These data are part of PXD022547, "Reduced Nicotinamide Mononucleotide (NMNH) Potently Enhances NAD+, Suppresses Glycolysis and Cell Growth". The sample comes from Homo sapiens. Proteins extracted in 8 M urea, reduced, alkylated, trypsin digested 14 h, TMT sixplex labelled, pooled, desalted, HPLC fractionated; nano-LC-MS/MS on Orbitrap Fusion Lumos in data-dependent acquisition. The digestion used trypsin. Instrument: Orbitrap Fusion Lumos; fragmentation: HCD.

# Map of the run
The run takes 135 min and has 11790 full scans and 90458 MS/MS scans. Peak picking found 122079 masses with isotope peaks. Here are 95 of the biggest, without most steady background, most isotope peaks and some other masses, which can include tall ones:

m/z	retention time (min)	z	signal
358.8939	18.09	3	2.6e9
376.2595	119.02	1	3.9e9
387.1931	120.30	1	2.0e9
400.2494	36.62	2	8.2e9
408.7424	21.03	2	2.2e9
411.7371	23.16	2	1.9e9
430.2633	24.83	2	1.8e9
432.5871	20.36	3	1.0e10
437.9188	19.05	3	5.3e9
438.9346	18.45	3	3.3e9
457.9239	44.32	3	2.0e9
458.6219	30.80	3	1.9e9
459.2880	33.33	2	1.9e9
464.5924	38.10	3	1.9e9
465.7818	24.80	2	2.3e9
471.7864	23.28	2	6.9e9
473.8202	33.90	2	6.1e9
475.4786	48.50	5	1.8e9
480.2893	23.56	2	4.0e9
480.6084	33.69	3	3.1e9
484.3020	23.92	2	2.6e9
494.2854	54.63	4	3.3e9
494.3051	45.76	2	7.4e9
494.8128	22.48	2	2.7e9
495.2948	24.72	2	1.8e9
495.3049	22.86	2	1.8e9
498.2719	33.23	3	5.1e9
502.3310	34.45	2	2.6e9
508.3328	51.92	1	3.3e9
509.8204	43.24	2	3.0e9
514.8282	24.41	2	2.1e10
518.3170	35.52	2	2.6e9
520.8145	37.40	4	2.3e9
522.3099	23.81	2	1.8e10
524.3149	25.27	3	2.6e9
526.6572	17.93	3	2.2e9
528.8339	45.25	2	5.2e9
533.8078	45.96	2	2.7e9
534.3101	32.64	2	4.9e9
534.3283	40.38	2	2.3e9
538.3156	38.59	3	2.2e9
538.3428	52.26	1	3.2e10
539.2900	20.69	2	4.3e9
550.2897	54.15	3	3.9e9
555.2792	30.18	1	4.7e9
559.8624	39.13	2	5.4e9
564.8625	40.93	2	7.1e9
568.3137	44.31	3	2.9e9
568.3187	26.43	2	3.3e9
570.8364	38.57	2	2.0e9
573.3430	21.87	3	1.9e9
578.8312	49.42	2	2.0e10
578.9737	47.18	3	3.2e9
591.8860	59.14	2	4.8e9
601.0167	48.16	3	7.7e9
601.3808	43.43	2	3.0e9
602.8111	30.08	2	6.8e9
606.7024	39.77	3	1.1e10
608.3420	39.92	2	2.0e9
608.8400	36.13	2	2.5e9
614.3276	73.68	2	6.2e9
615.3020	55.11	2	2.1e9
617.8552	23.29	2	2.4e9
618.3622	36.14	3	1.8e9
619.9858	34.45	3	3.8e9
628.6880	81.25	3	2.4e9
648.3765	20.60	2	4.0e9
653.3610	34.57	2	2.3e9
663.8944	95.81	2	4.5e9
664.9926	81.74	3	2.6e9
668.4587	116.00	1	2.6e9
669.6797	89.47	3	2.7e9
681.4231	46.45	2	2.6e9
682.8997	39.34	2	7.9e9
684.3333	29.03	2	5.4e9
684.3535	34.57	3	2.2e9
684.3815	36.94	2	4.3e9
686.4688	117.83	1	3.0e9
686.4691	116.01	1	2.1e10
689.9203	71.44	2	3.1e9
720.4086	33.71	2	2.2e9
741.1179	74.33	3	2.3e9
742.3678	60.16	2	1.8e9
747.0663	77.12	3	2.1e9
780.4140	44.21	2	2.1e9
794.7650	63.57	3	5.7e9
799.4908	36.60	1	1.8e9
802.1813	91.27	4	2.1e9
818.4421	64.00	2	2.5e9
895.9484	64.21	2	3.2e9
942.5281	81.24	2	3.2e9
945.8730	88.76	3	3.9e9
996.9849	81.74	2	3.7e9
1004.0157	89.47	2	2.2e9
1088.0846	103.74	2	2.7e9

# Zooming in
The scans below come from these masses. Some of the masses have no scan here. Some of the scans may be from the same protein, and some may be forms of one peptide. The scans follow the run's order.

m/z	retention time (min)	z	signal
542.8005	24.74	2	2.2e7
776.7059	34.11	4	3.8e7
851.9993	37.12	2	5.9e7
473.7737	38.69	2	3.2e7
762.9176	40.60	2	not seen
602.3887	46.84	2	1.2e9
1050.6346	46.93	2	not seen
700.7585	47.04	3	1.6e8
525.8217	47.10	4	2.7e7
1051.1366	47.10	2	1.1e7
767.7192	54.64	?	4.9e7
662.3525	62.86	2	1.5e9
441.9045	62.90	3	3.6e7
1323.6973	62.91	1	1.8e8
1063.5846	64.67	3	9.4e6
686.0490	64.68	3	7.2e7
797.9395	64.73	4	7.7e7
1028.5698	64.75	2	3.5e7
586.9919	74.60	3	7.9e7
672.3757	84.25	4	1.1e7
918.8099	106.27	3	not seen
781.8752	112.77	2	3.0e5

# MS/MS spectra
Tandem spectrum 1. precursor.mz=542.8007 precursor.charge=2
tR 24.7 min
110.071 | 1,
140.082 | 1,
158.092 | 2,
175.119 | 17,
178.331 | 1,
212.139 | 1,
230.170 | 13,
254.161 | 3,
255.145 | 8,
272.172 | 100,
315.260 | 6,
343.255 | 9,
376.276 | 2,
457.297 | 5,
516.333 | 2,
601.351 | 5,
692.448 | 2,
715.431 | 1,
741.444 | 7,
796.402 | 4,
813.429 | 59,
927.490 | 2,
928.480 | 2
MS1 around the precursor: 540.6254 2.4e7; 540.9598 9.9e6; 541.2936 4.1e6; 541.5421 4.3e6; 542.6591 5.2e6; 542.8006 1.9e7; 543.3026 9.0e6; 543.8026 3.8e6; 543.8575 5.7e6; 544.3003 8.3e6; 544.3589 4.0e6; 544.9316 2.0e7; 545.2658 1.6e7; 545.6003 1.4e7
Interpretation: [+229.1629]-INSGPDPR
Confidence: firm, 99%
Runners-up: -
Protein: Protein SCAF11 (SCAF11, Q99590)
Annotated peaks:
158.092 y1-NH3
175.119 y1
230.170 intact tag
254.161 y2-H2O
255.145 y2-NH3
272.172 y2
315.260 a1
343.255 b1
457.297 b2
516.333 a3
601.351 b4
796.402 b6-NH3
813.429 b6

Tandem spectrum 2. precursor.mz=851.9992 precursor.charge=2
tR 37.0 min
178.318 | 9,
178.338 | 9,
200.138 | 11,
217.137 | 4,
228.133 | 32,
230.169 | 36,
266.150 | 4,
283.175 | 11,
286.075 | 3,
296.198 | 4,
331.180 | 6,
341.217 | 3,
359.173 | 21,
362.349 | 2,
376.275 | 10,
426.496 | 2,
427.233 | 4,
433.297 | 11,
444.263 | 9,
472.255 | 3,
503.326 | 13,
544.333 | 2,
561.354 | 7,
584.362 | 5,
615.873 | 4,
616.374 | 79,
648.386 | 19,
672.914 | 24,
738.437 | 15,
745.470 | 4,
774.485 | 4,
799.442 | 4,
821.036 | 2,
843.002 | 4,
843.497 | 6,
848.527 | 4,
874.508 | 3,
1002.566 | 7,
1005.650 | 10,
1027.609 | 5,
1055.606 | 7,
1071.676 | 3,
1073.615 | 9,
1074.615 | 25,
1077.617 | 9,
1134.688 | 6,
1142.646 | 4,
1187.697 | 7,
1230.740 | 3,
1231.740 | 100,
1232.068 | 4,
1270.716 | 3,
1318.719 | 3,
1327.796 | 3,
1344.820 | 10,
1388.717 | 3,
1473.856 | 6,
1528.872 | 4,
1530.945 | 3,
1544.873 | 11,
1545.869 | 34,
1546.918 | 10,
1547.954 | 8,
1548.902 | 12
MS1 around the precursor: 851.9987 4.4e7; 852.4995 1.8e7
Interpretation: GGIMLPEK[+229.1629]SQGK[+229.1629]
Confidence: firm, 99%
Runners-up: -
Protein: 10 kDa heat shock protein, mitochondrial (HSPE1, P61604)
Annotated peaks:
200.138 a3
228.133 b3
230.169 intact tag
331.180 a4
359.173 b4
376.275 y1
433.297 y2
444.263 a5
472.255 b5
544.333 y3-NH3
561.354 y3
584.362 internal-PEK[+229.1629]
616.374 y7++
648.386 y4
672.914 y8++
738.437 y9++
843.002 parent-H2O++
843.497 parent-H2O++ iso1
1005.650 y5
1027.609 a8
1055.606 b8
1134.688 y6
1142.646 b9
1231.740 y7
1270.716 b10
1327.796 y8-NH3
1344.820 y8

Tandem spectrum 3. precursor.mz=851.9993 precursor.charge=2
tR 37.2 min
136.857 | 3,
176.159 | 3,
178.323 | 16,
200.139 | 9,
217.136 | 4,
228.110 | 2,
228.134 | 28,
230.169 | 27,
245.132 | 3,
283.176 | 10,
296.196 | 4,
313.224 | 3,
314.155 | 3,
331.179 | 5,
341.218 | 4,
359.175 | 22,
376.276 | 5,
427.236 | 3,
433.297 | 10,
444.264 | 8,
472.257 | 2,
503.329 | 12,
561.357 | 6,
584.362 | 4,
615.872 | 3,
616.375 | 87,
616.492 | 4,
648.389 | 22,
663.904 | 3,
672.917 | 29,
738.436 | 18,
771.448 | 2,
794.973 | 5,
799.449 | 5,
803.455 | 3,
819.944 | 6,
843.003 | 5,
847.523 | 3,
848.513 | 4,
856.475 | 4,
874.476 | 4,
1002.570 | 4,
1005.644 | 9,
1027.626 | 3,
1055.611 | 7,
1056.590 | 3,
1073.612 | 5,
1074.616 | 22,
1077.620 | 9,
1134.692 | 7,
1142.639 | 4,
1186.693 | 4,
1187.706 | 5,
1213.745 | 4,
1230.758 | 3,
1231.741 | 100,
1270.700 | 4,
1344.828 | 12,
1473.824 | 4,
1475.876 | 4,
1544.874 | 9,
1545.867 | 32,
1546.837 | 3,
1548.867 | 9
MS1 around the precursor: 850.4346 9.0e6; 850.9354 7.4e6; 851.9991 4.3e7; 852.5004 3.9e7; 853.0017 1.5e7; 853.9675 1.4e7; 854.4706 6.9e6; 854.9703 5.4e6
Same precursor as scan 2 and at about the same time. The peaks in common include that scan's y4, y5, y6, y7, y7++, y8, y8++ and y9++.
Interpretation: GGIMLPEK[+229.1629]SQGK[+229.1629]
Confidence: firm, 99%
Runners-up: -
Protein: 10 kDa heat shock protein, mitochondrial (HSPE1, P61604)
Annotated peaks:
200.139 a3
217.136 internal-IM-CO
228.134 b3
230.169 intact tag
245.132 internal-IM
331.179 a4
359.175 b4
376.276 y1
433.297 y2
444.264 a5
472.257 b5
561.357 y3
584.362 internal-PEK[+229.1629]
616.375 y7++
648.389 y4
663.904 y8-H2O++
672.917 y8++
738.436 y9++
794.973 y10++
799.449 internal-PEK[+229.1629]SQ
843.003 parent-H2O++
856.475 internal-PEK[+229.1629]SQG
1005.644 y5
1055.611 b8
1134.692 y6
1142.639 b9
1213.745 y7-H2O
1231.741 y7
1270.700 b10
1344.828 y8
1475.876 y9

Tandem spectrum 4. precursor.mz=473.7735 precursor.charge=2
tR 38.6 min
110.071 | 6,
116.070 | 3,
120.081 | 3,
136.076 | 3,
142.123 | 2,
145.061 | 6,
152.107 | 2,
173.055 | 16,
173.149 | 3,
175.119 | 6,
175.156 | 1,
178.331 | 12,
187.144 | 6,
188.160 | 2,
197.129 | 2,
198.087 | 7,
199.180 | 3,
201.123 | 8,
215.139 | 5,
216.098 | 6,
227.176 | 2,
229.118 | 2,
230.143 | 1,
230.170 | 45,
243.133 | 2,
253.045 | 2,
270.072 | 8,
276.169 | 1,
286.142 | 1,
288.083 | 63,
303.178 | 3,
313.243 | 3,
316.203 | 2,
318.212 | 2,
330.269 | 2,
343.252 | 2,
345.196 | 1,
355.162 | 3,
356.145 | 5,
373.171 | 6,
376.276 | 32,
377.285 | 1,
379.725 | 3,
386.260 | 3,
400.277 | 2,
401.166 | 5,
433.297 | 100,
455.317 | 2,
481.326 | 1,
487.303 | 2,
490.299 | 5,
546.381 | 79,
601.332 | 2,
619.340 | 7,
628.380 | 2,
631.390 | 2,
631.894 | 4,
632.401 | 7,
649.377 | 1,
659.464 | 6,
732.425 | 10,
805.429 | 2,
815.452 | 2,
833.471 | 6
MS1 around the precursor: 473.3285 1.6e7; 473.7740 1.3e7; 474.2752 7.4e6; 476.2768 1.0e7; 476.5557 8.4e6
Interpretation: DGDILGK[+229.1629]
Confidence: good, 95%
Runners-up: -
Protein: 10 kDa heat shock protein, mitochondrial (HSPE1, P61604) (or a close relative)
Annotated peaks:
145.061 a2
173.055 b2
199.180 internal-IL-CO
201.123 internal-DI-CO
227.176 internal-IL
229.118 internal-DI
230.170 intact tag
270.072 b3-H2O
286.142 internal-GDI
288.083 b3
373.171 a4
376.276 y1
401.166 b4
433.297 y2
546.381 y3
659.464 y4

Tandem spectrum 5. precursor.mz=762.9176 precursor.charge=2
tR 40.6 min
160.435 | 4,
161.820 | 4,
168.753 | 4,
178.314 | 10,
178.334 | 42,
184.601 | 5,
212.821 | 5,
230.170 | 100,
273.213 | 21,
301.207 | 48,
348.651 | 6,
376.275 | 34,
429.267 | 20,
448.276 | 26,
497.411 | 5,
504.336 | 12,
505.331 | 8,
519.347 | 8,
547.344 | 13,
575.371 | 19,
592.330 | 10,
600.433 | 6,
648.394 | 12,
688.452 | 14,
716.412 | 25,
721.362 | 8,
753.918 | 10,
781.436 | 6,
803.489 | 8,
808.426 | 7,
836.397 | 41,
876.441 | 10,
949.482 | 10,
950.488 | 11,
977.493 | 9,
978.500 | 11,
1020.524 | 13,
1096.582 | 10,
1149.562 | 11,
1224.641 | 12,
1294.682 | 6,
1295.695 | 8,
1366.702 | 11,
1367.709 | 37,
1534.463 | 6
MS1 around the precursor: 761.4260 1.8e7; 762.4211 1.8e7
Interpretation: [+229.1629]-AQYEDIAQK[+229.1629] selected as M+1
Confidence: good, 85%
Runners-up: -
Protein: Keratin, type II cytoskeletal 1 (KRT1, P04264) (or a close relative), a common contaminant
Annotated peaks:
230.170 intact tag
273.213 a1
301.207 b1
376.275 y1
429.267 b2
504.336 y2
575.371 y3
592.330 b3
688.452 y4
721.362 b4
753.918 parent-NH3++
803.489 y5
836.397 b5
949.482 b6
950.488 b6 iso1
1020.524 b7

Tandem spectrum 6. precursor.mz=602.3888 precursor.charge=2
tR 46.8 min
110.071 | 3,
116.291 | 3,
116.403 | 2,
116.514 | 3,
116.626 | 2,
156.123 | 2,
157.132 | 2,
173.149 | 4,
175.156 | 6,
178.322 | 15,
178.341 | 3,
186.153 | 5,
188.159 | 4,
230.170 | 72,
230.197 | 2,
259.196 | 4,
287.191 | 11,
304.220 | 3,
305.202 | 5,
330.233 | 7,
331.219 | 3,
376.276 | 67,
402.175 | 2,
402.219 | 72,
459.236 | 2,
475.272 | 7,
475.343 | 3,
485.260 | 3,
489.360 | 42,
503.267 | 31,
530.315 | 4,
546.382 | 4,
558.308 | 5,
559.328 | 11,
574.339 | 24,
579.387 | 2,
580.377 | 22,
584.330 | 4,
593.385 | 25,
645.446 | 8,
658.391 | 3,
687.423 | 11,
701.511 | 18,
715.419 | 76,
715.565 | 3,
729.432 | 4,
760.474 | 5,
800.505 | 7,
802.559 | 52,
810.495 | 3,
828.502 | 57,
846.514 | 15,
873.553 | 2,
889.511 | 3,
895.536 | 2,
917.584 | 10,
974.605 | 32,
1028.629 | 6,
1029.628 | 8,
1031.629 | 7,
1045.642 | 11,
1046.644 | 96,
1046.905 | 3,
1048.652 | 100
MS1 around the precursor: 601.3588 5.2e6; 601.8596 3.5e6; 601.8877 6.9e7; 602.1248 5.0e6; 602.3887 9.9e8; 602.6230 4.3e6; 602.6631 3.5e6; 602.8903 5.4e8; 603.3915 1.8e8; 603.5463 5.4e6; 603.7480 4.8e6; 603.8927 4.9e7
Interpretation: no reliable match
A peptide near this m/z would explain some peaks: [+229.1629]-GDTVLLK[+229.1629]/2 at m/z 602.39, with y1 376.276, b2 402.219, y2 489.360, b3 503.267, y4 701.511, b5 715.419, y5 802.559, b6 828.502, y6 917.584

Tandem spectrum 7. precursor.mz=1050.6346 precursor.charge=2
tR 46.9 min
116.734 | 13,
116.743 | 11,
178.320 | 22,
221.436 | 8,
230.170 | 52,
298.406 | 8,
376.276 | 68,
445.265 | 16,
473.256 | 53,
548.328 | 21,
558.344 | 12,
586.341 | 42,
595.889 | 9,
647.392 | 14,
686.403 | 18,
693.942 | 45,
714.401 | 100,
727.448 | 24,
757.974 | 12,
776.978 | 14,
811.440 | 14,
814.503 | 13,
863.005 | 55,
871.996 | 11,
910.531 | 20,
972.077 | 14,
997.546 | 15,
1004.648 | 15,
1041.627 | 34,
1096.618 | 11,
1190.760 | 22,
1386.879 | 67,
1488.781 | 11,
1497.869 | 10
Interpretation: [+229.1629]-GGEIQPVSVK[+229.1629]VGDK[+229.1629]
Confidence: firm, 99%
Runners-up: -
Protein: 10 kDa heat shock protein, mitochondrial (HSPE1, P61604)
Annotated peaks:
230.170 intact tag
376.276 y1
445.265 a3
473.256 b3
548.328 y3
558.344 a4
586.341 b4
595.889 y7++
647.392 y4
686.403 a5
693.942 y9++
714.401 b5
727.448 b10++
757.974 y10++
776.978 b11++
811.440 b6
814.503 y11++
863.005 b13++
910.531 b7
997.546 b8
1004.648 y5
1041.627 parent-H2O++
1096.618 b9
1190.760 y7
1386.879 y9

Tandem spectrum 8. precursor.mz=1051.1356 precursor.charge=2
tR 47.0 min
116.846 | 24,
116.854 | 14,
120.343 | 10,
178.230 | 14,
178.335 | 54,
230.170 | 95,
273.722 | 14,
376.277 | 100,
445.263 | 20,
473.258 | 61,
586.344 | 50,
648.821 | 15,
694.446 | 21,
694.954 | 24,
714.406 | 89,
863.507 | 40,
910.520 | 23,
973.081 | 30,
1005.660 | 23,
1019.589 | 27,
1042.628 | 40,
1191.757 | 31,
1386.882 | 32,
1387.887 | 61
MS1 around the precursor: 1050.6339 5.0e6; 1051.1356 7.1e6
Interpretation: [+229.1629]-GGEIQPVSVK[+229.1629]VGDK[+229.1629] selected as M+1
Confidence: good, 90%
Runners-up: -
Protein: 10 kDa heat shock protein, mitochondrial (HSPE1, P61604)
Annotated peaks:
230.170 intact tag
376.277 y1
445.263 a3
473.258 b3
586.344 b4
714.406 b5
910.520 b7
1386.882 y9
1387.887 y9 iso1

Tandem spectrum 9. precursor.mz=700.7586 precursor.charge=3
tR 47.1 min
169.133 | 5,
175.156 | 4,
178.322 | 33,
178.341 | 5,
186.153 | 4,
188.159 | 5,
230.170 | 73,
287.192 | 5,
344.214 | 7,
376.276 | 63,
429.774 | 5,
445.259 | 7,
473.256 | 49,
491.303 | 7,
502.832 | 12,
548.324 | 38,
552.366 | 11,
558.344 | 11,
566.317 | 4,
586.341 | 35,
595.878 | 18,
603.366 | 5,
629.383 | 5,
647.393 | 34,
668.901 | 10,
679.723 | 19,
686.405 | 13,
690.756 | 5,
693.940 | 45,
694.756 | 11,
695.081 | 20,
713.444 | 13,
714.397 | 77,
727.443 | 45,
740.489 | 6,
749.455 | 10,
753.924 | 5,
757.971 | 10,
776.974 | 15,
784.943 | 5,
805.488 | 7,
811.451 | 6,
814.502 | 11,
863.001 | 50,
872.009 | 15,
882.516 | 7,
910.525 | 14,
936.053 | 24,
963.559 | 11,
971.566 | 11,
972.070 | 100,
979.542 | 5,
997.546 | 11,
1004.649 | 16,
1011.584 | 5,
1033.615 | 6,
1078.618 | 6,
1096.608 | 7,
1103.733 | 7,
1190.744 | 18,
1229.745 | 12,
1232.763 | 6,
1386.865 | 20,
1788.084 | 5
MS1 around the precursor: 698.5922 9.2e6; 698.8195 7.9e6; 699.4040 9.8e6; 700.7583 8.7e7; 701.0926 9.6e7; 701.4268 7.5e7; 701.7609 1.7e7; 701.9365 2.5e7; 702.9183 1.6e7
The same neutral mass as scan 7, at another charge and at about the same time. Recurring here: scan 7's y4, y5, y7, y7++, y9, y9++, y10++ and y11++.
Interpretation: [+229.1629]-GGEIQPVSVK[+229.1629]VGDK[+229.1629]
Confidence: firm, 99%
Runners-up: -
Protein: 10 kDa heat shock protein, mitochondrial (HSPE1, P61604)
Annotated peaks:
230.170 intact tag
287.192 b1
344.214 b2
376.276 y1
445.259 a3
473.256 b3
491.303 y2
502.832 y5++
548.324 y3
552.366 y6++
558.344 a4
586.341 b4
595.878 y7++
629.383 y4-H2O
647.393 y4
686.405 a5
693.940 y9++
694.756 parent-H2O+++
695.081 parent-NH3+++
714.397 b5
727.443 b10++
740.489 internal-PVSVK[+229.1629]
749.455 y10-NH3++
757.971 y10++
776.974 b11++
805.488 b12++
811.451 b6
814.502 y11++
863.001 b13++
910.525 b7
979.542 b8-H2O
997.546 b8
1004.649 y5
1078.618 b9-H2O
1096.608 b9
1103.733 y6
1190.744 y7
1386.865 y9

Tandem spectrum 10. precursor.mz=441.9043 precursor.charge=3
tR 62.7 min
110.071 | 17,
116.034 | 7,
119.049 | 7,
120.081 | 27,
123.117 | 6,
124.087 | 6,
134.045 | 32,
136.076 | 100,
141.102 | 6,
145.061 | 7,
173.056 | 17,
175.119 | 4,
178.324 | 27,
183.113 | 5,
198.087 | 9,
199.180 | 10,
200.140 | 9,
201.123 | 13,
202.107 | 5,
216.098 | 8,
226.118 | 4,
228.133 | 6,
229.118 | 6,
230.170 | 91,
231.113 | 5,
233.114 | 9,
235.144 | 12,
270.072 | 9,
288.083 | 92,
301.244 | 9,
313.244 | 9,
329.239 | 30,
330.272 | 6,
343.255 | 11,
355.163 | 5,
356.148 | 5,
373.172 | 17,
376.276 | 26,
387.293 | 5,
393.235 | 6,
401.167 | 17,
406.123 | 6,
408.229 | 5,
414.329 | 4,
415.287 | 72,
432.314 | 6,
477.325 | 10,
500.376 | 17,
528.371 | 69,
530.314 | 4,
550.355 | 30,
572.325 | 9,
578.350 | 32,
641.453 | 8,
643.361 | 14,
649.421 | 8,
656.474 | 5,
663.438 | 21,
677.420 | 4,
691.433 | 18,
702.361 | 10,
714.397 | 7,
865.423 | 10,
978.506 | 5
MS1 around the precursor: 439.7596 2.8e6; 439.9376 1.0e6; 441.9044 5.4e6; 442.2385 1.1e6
Compared with scan 4, the neutral mass is about 377.16 Da heavier. Shared peaks include scan 4's b2, b3 and b4.
Interpretation: DGDILGK[+229.1629]YVD
Confidence: firm, 99%
Runners-up: -
Protein: 10 kDa heat shock protein, mitochondrial (HSPE1, P61604)
Annotated peaks:
116.034 y1-H2O
134.045 y1
136.076 immonium Y
145.061 a2
173.056 b2
230.170 intact tag
233.114 y2
270.072 b3-H2O
288.083 b3
373.172 a4
401.167 b4
528.371 internal-LGK[+229.1629]
578.350 internal-GK[+229.1629]Y
641.453 internal-ILGK[+229.1629]
677.420 internal-GK[+229.1629]YV
691.433 internal-LGK[+229.1629]Y

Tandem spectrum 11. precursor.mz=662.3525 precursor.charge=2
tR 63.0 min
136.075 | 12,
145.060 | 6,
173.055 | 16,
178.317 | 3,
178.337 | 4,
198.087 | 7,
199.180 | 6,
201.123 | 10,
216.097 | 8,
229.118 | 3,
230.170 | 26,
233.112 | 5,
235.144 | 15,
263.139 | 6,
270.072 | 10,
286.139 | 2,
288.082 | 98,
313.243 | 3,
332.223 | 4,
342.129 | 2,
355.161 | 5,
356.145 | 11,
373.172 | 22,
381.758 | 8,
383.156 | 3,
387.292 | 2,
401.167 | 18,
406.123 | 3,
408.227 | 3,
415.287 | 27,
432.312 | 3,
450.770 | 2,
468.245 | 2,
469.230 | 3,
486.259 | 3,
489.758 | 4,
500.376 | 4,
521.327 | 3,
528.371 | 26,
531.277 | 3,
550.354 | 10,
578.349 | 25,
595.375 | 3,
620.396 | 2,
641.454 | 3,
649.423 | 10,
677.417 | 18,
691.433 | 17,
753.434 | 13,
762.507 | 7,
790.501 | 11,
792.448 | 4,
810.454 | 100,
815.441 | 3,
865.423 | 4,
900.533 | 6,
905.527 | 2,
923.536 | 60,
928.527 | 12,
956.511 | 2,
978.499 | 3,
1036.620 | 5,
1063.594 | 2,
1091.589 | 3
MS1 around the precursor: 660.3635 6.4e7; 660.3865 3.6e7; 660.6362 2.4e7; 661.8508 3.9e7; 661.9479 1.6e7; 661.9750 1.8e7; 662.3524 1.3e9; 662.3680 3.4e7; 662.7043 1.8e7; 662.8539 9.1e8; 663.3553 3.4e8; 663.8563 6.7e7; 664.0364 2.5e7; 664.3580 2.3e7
Same neutral mass as scan 10, at another charge and at about the same time. Recurring here: scan 10's b2, b3, b4 and y2.
Interpretation: DGDILGK[+229.1629]YVD
Confidence: firm, 99%
Runners-up: -
Protein: 10 kDa heat shock protein, mitochondrial (HSPE1, P61604)
Annotated peaks:
136.075 immonium Y
145.060 a2
173.055 b2
201.123 internal-DI-CO
229.118 internal-DI
230.170 intact tag
233.112 y2
235.144 internal-YV-CO
263.139 internal-YV
270.072 b3-H2O
286.139 internal-GDI
288.082 b3
373.172 a4
383.156 b4-H2O
387.292 internal-GK[+229.1629]-CO
401.167 b4
415.287 internal-GK[+229.1629]
521.327 internal-K[+229.1629]Y
528.371 internal-LGK[+229.1629]
578.349 internal-GK[+229.1629]Y
620.396 internal-K[+229.1629]YV
641.454 internal-ILGK[+229.1629]
677.417 internal-GK[+229.1629]YV
691.433 internal-LGK[+229.1629]Y
753.434 y4
792.448 y5-H2O
810.454 y5
900.533 a7
905.527 y6-H2O
923.536 y6
928.527 b7
1036.620 y7
1063.594 a8
1091.589 b8

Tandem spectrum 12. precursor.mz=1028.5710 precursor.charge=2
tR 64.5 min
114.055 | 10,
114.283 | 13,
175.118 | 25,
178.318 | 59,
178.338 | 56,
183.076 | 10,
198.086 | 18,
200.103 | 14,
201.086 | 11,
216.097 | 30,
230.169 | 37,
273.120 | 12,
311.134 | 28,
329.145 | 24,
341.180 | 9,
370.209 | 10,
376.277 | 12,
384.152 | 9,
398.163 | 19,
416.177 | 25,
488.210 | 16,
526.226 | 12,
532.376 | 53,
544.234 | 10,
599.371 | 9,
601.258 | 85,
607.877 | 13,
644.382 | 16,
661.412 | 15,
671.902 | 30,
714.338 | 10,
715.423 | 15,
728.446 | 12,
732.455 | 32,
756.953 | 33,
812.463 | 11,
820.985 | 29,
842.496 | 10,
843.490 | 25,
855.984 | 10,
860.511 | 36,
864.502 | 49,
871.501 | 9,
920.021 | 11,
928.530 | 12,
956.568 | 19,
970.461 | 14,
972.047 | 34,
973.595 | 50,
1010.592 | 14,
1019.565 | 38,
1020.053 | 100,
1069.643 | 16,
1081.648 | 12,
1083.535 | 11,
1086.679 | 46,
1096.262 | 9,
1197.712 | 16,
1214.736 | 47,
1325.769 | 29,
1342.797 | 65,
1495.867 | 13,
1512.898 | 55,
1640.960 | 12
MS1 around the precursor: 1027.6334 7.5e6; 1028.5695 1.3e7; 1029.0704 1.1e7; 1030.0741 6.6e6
Interpretation: [+42.0106]-ASQSQGIQQLLQAEK[+229.1629]R
Confidence: firm, 99%
Runners-up: -
Protein: V-type proton ATPase subunit G 1 (ATP6V1G1, O75348) (or a close relative)
Annotated peaks:
114.055 b1
175.118 y1
183.076 b2-H2O
198.086 internal-SQ-H2O
200.103 internal-QA
201.086 b2
216.097 internal-SQ
230.169 intact tag
273.120 internal-SQG
311.134 b3-H2O
329.145 b3
370.209 internal-IQQ
398.163 b4-H2O
416.177 b4
526.226 b5-H2O
532.376 y2
544.234 b5
601.258 b6
607.877 y8++
661.412 y3
671.902 y9++
714.338 b7
715.423 y4-NH3
728.446 y10++
732.455 y4
756.953 y11++
812.463 y12-NH3++
820.985 y12++
842.496 y5-H2O
843.490 y5-NH3
855.984 y13-NH3++
860.511 y5
864.502 y13++
920.021 y14-NH3++
928.530 y14++
956.568 y6-NH3
970.461 b9
972.047 y15++
973.595 y6
1019.565 parent-H2O++
1020.053 parent-NH3++
1069.643 y7-NH3
1083.535 b10
1086.679 y7
1197.712 y8-NH3
1214.736 y8
1325.769 y9-NH3
1342.797 y9
1495.867 y11-NH3
1512.898 y11
1640.960 y12

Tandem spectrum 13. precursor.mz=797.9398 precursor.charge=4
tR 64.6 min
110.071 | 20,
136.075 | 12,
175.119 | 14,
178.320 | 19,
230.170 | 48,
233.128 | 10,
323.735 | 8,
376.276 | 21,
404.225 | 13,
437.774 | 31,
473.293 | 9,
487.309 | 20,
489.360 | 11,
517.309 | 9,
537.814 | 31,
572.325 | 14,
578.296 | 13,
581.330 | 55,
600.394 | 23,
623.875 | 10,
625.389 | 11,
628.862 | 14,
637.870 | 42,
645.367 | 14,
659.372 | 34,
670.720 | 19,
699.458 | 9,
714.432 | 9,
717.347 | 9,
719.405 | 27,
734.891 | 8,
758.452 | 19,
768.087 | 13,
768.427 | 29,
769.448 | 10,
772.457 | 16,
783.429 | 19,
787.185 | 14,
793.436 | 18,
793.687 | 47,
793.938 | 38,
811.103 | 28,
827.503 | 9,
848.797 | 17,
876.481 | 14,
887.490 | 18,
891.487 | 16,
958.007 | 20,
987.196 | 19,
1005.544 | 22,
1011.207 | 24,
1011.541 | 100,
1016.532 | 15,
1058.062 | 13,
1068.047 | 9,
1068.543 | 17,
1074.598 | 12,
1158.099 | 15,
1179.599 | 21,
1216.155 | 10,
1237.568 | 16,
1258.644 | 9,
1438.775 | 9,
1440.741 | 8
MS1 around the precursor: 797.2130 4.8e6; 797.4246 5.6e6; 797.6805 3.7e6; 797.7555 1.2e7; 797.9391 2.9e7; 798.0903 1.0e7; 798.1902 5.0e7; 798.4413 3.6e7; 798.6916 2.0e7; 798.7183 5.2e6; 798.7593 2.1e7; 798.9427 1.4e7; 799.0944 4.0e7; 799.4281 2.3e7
Interpretation: [+229.1629]-SK[+229.1629]AEAESLYQSK[+229.1629]YEELQITAGR
Confidence: firm, 99%
Runners-up: -
Protein: Keratin, type II cytoskeletal 1 (KRT1, P04264) (or a close relative), a common contaminant
Annotated peaks:
136.075 immonium Y
175.119 y1
230.170 intact tag
404.225 y4
437.774 b4++
473.293 b5++
517.309 y5
537.814 b6++
572.325 b7-H2O++
581.330 b7++
628.862 b8-H2O++
637.870 b8++
645.367 y6
670.720 b12+++
719.405 b9++
758.452 y7
768.087 b14+++
768.427 b14+++ iso1
783.429 b10++
793.436 parent-H2O++++
793.687 parent-NH3++++
793.938 parent-NH3++++ iso1
811.103 b15+++
848.797 b16+++
876.481 y13++
887.490 y8
891.487 b17+++
958.007 y14++
1005.544 b21+++
1016.532 y9
1058.062 y16++
1158.099 y18++
1179.599 y10
1216.155 b15++

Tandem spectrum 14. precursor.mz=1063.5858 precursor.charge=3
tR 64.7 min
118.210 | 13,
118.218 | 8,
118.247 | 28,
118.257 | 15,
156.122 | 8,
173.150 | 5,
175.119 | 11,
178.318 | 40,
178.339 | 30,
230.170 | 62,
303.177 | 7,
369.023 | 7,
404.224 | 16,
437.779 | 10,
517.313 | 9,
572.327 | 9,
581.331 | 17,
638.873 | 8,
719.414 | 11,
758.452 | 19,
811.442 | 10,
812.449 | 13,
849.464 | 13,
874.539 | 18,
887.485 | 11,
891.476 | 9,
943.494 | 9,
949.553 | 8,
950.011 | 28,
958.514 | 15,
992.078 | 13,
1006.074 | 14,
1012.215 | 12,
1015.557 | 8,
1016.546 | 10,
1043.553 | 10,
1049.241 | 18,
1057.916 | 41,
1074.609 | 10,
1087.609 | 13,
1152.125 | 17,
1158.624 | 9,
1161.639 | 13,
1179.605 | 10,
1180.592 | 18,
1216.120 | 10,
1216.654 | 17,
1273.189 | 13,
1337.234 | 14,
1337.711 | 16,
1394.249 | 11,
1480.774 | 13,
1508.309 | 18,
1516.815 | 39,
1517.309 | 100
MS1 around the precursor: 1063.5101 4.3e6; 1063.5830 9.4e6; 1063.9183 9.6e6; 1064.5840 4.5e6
The same neutral mass as scan 13, at another charge and at about the same time. The peaks in common include scan 13's b9++, y1, y4, y5, y7, y8, y9 and y10.
Interpretation: [+229.1629]-SK[+229.1629]AEAESLYQSK[+229.1629]YEELQITAGR
Confidence: firm, 99%
Runners-up: -
Protein: Keratin, type II cytoskeletal 1 (KRT1, P04264) (or a close relative), a common contaminant
Annotated peaks:
175.119 y1
230.170 intact tag
303.177 y3
404.224 y4
437.779 b4++
517.313 y5
572.327 b7-H2O++
581.331 b7++
719.414 b9++
758.452 y7
812.449 y12++
874.539 b4
887.485 y8
1016.546 y9
1057.916 parent-NH3+++
1074.609 b6
1161.639 b7
1179.605 y10

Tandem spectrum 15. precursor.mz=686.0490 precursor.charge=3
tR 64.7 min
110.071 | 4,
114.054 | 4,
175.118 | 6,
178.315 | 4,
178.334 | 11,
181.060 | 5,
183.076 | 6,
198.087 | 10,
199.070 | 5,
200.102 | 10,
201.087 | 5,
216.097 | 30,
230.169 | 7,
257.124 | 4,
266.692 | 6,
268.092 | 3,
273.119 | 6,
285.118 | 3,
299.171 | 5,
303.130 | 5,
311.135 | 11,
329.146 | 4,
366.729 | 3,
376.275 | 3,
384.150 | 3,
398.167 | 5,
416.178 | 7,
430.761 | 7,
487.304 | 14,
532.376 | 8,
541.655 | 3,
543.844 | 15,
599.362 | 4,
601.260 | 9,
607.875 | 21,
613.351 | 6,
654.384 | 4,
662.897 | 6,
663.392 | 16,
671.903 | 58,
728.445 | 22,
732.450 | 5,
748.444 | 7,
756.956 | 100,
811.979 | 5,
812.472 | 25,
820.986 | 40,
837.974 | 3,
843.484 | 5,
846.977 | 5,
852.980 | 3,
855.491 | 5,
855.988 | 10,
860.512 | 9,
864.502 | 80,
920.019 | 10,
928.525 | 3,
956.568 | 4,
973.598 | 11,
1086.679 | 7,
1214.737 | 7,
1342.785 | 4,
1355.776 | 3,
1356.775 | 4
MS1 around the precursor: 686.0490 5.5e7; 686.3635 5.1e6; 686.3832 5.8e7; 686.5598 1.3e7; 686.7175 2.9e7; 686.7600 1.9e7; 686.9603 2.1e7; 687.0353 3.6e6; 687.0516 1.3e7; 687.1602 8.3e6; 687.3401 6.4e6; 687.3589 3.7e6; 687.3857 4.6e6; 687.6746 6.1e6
The same neutral mass as scan 12, in a different charge state and at about the same time. Shared peaks include that scan's y8++, y9, y9++, y10++, y11++, y12++, y13++ and y14++.
Interpretation: [+42.0106]-ASQSQGIQQLLQAEK[+229.1629]R
Confidence: firm, 99%
Runners-up: -
Protein: V-type proton ATPase subunit G 1 (ATP6V1G1, O75348) (or a close relative)
Annotated peaks:
114.054 b1
175.118 y1
183.076 b2-H2O
198.087 internal-SQ-H2O
200.102 internal-QA
201.087 b2
216.097 internal-SQ
230.169 intact tag
257.124 internal-QQ
266.692 y2++
273.119 internal-SQG
285.118 internal-SQS-H2O
299.171 internal-QGI
303.130 internal-SQS
311.135 b3-H2O
329.146 b3
366.729 y4++
398.167 b4-H2O
416.178 b4
430.761 y5++
487.304 y6++
532.376 y2
543.844 y7++
599.362 y8-NH3++
601.260 b6
607.875 y8++
662.897 y9-H2O++
663.392 y9-NH3++
671.903 y9++
728.445 y10++
732.450 y4
748.444 y11-NH3++
756.956 y11++
811.979 y12-H2O++
812.472 y12-NH3++
820.986 y12++
843.484 y5-NH3
855.491 y13-H2O++
855.988 y13-NH3++
860.512 y5
864.502 y13++
920.019 y14-NH3++
928.525 y14++
956.568 y6-NH3
973.598 y6
1086.679 y7
1214.737 y8
1342.785 y9

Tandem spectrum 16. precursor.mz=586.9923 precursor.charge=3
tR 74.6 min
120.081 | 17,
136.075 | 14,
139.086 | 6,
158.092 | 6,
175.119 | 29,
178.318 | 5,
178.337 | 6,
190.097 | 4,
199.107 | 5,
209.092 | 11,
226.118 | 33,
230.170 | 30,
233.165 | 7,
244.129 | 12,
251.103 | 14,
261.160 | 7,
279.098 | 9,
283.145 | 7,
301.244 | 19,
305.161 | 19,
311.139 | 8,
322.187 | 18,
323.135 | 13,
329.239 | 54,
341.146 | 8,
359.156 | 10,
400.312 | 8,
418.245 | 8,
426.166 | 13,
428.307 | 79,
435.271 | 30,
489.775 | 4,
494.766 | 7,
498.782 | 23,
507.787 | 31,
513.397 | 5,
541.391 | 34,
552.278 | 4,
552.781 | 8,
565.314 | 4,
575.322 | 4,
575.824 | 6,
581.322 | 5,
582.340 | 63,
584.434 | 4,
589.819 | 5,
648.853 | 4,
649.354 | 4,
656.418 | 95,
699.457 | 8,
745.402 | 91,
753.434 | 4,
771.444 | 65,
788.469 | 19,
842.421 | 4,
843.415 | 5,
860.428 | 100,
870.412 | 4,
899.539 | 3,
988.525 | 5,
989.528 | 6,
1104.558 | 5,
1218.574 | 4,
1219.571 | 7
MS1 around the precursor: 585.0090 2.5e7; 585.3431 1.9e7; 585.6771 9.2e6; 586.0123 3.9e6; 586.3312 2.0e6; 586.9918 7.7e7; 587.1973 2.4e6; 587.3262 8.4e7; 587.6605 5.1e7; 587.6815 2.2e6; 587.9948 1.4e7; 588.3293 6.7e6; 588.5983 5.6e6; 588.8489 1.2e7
Interpretation: VVLDDK[+229.1629]DYFLFR
Confidence: firm, 99%
Runners-up: -
Protein: 10 kDa heat shock protein, mitochondrial (HSPE1, P61604)
Annotated peaks:
120.081 immonium F
136.075 immonium Y
158.092 y1-NH3
175.119 y1
230.170 intact tag
233.165 internal-FL-CO
251.103 internal-DY-CO
261.160 internal-FL
279.098 internal-DY
283.145 internal-YF-CO
305.161 y2-NH3
311.139 internal-YF
322.187 y2
418.245 y3-NH3
426.166 internal-DYF
435.271 y3
498.782 b7-H2O++
507.787 b7++
565.314 y4-NH3
581.322 parent-NH3+++
582.340 y4
745.402 y5
842.421 y6-H2O
860.428 y6
899.539 b6

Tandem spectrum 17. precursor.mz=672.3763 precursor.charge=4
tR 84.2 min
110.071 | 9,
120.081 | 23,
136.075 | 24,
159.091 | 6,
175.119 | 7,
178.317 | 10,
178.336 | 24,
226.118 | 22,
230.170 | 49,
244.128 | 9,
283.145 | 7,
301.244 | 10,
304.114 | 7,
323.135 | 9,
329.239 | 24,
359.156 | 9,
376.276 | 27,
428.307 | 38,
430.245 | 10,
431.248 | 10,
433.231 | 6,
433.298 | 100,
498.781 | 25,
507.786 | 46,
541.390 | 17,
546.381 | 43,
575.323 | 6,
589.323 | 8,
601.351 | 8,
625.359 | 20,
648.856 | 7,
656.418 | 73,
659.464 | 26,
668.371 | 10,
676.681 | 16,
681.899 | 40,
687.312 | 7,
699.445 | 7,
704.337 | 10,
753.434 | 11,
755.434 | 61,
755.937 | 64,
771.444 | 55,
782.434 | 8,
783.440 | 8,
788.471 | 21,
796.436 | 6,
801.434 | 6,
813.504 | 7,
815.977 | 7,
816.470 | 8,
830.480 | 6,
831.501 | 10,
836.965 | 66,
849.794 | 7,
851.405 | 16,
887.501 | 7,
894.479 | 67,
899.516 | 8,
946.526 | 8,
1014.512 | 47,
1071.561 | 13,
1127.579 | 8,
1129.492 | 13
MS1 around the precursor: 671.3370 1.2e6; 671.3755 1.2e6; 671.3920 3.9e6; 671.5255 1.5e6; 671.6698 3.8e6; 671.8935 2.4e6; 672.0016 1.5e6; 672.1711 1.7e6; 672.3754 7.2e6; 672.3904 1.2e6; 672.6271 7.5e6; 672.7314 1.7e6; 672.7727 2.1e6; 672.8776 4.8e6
Compared with scan 4, the neutral mass is about 1739.94 Da heavier. Recurring here: scan 4's y1, y2, y3 and y4.
Interpretation: VVLDDK[+229.1629]DYFLFRDGDILGK[+229.1629]
Confidence: firm, 99%
Runners-up: -
Protein: 10 kDa heat shock protein, mitochondrial (HSPE1, P61604)
Annotated peaks:
120.081 immonium F
136.075 immonium Y
230.170 intact tag
376.276 y1
433.298 y2
498.781 b7-H2O++
507.786 b7++
546.381 y3
589.323 b8++
625.359 y9++
659.464 y4
676.681 b15+++
681.899 y10++
755.434 y11++
755.937 y11++ iso1
813.504 y6-H2O
836.965 y12++
894.479 y13++
1014.512 b15++

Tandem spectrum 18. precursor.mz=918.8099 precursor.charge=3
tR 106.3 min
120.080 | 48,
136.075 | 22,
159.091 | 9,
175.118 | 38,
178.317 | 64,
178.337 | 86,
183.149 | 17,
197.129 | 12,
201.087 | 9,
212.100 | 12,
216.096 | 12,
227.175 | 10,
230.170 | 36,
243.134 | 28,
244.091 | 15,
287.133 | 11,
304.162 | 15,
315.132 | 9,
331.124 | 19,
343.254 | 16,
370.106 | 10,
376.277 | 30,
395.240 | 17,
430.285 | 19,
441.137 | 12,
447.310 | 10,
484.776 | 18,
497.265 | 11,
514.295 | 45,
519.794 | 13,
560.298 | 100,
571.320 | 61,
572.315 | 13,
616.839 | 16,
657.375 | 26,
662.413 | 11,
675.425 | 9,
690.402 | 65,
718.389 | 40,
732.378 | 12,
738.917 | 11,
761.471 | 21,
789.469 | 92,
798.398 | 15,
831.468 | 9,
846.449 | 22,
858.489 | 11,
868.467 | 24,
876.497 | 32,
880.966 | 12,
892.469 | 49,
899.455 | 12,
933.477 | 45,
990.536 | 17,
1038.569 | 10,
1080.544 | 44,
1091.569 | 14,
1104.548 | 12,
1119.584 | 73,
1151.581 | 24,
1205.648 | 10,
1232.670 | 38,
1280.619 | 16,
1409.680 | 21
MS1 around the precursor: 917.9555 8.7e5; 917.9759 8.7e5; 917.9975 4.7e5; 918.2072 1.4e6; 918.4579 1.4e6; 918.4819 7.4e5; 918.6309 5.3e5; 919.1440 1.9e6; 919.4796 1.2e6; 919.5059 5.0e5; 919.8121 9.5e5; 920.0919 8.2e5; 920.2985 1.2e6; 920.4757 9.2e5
Interpretation: none found

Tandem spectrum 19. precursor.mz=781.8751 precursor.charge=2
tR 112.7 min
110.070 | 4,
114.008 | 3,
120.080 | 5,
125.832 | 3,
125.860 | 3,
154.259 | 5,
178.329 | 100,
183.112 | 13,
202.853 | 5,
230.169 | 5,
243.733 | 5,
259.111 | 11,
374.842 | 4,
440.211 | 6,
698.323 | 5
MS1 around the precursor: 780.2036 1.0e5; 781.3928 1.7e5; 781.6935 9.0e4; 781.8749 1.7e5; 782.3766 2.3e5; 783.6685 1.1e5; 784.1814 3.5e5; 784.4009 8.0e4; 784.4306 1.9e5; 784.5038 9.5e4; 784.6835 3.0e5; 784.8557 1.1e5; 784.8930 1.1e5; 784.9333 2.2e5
Interpretation: no confident match

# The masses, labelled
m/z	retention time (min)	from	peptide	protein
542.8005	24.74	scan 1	[+229.1629]-INSGPDPR	SCAF11
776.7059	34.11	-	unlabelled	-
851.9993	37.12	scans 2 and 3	GGIMLPEK[+229.1629]SQGK[+229.1629]	HSPE1
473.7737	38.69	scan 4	DGDILGK[+229.1629]	HSPE1 (or a close relative)
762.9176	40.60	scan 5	[+229.1629]-AQYEDIAQK[+229.1629] selected as M+1	KRT1 (or a close relative), a contaminant
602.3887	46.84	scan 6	unlabelled	-
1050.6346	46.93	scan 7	[+229.1629]-GGEIQPVSVK[+229.1629]VGDK[+229.1629]	HSPE1
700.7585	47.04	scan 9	[+229.1629]-GGEIQPVSVK[+229.1629]VGDK[+229.1629]	HSPE1
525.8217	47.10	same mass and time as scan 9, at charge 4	[+229.1629]-GGEIQPVSVK[+229.1629]VGDK[+229.1629]	HSPE1
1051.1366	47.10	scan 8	[+229.1629]-GGEIQPVSVK[+229.1629]VGDK[+229.1629] selected as M+1	HSPE1
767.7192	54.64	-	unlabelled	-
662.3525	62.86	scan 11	DGDILGK[+229.1629]YVD	HSPE1
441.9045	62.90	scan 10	DGDILGK[+229.1629]YVD	HSPE1
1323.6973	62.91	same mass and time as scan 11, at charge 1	DGDILGK[+229.1629]YVD	HSPE1
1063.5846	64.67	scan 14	[+229.1629]-SK[+229.1629]AEAESLYQSK[+229.1629]YEELQITAGR	KRT1 (or a close relative), a contaminant
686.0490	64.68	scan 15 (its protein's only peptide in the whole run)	[+42.0106]-ASQSQGIQQLLQAEK[+229.1629]R	ATP6V1G1 (or a close relative) (rests on one peptide)
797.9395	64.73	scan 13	[+229.1629]-SK[+229.1629]AEAESLYQSK[+229.1629]YEELQITAGR	KRT1 (or a close relative), a contaminant
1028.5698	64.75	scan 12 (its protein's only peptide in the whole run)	[+42.0106]-ASQSQGIQQLLQAEK[+229.1629]R	ATP6V1G1 (or a close relative) (rests on one peptide)
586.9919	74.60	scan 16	VVLDDK[+229.1629]DYFLFR	HSPE1
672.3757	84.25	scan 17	VVLDDK[+229.1629]DYFLFRDGDILGK[+229.1629]	HSPE1
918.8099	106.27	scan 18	unlabelled	-
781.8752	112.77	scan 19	unlabelled	-

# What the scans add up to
- Scans 2, 3, 4, 7, 8, 9, 10, 11, 16 and 17: 6 peptides of 10 kDa heat shock protein, mitochondrial (HSPE1, P61604). These scans cover residues 29-40, 57-70 and 81-102 of its 102 residues. 1 of the peptides could also come from a close relative.
- Scans 5, 13 and 14: 2 peptides of Keratin, type II cytoskeletal 1 (KRT1, P04264), a common contaminant. These scans cover residues 356-386 of its 644 residues.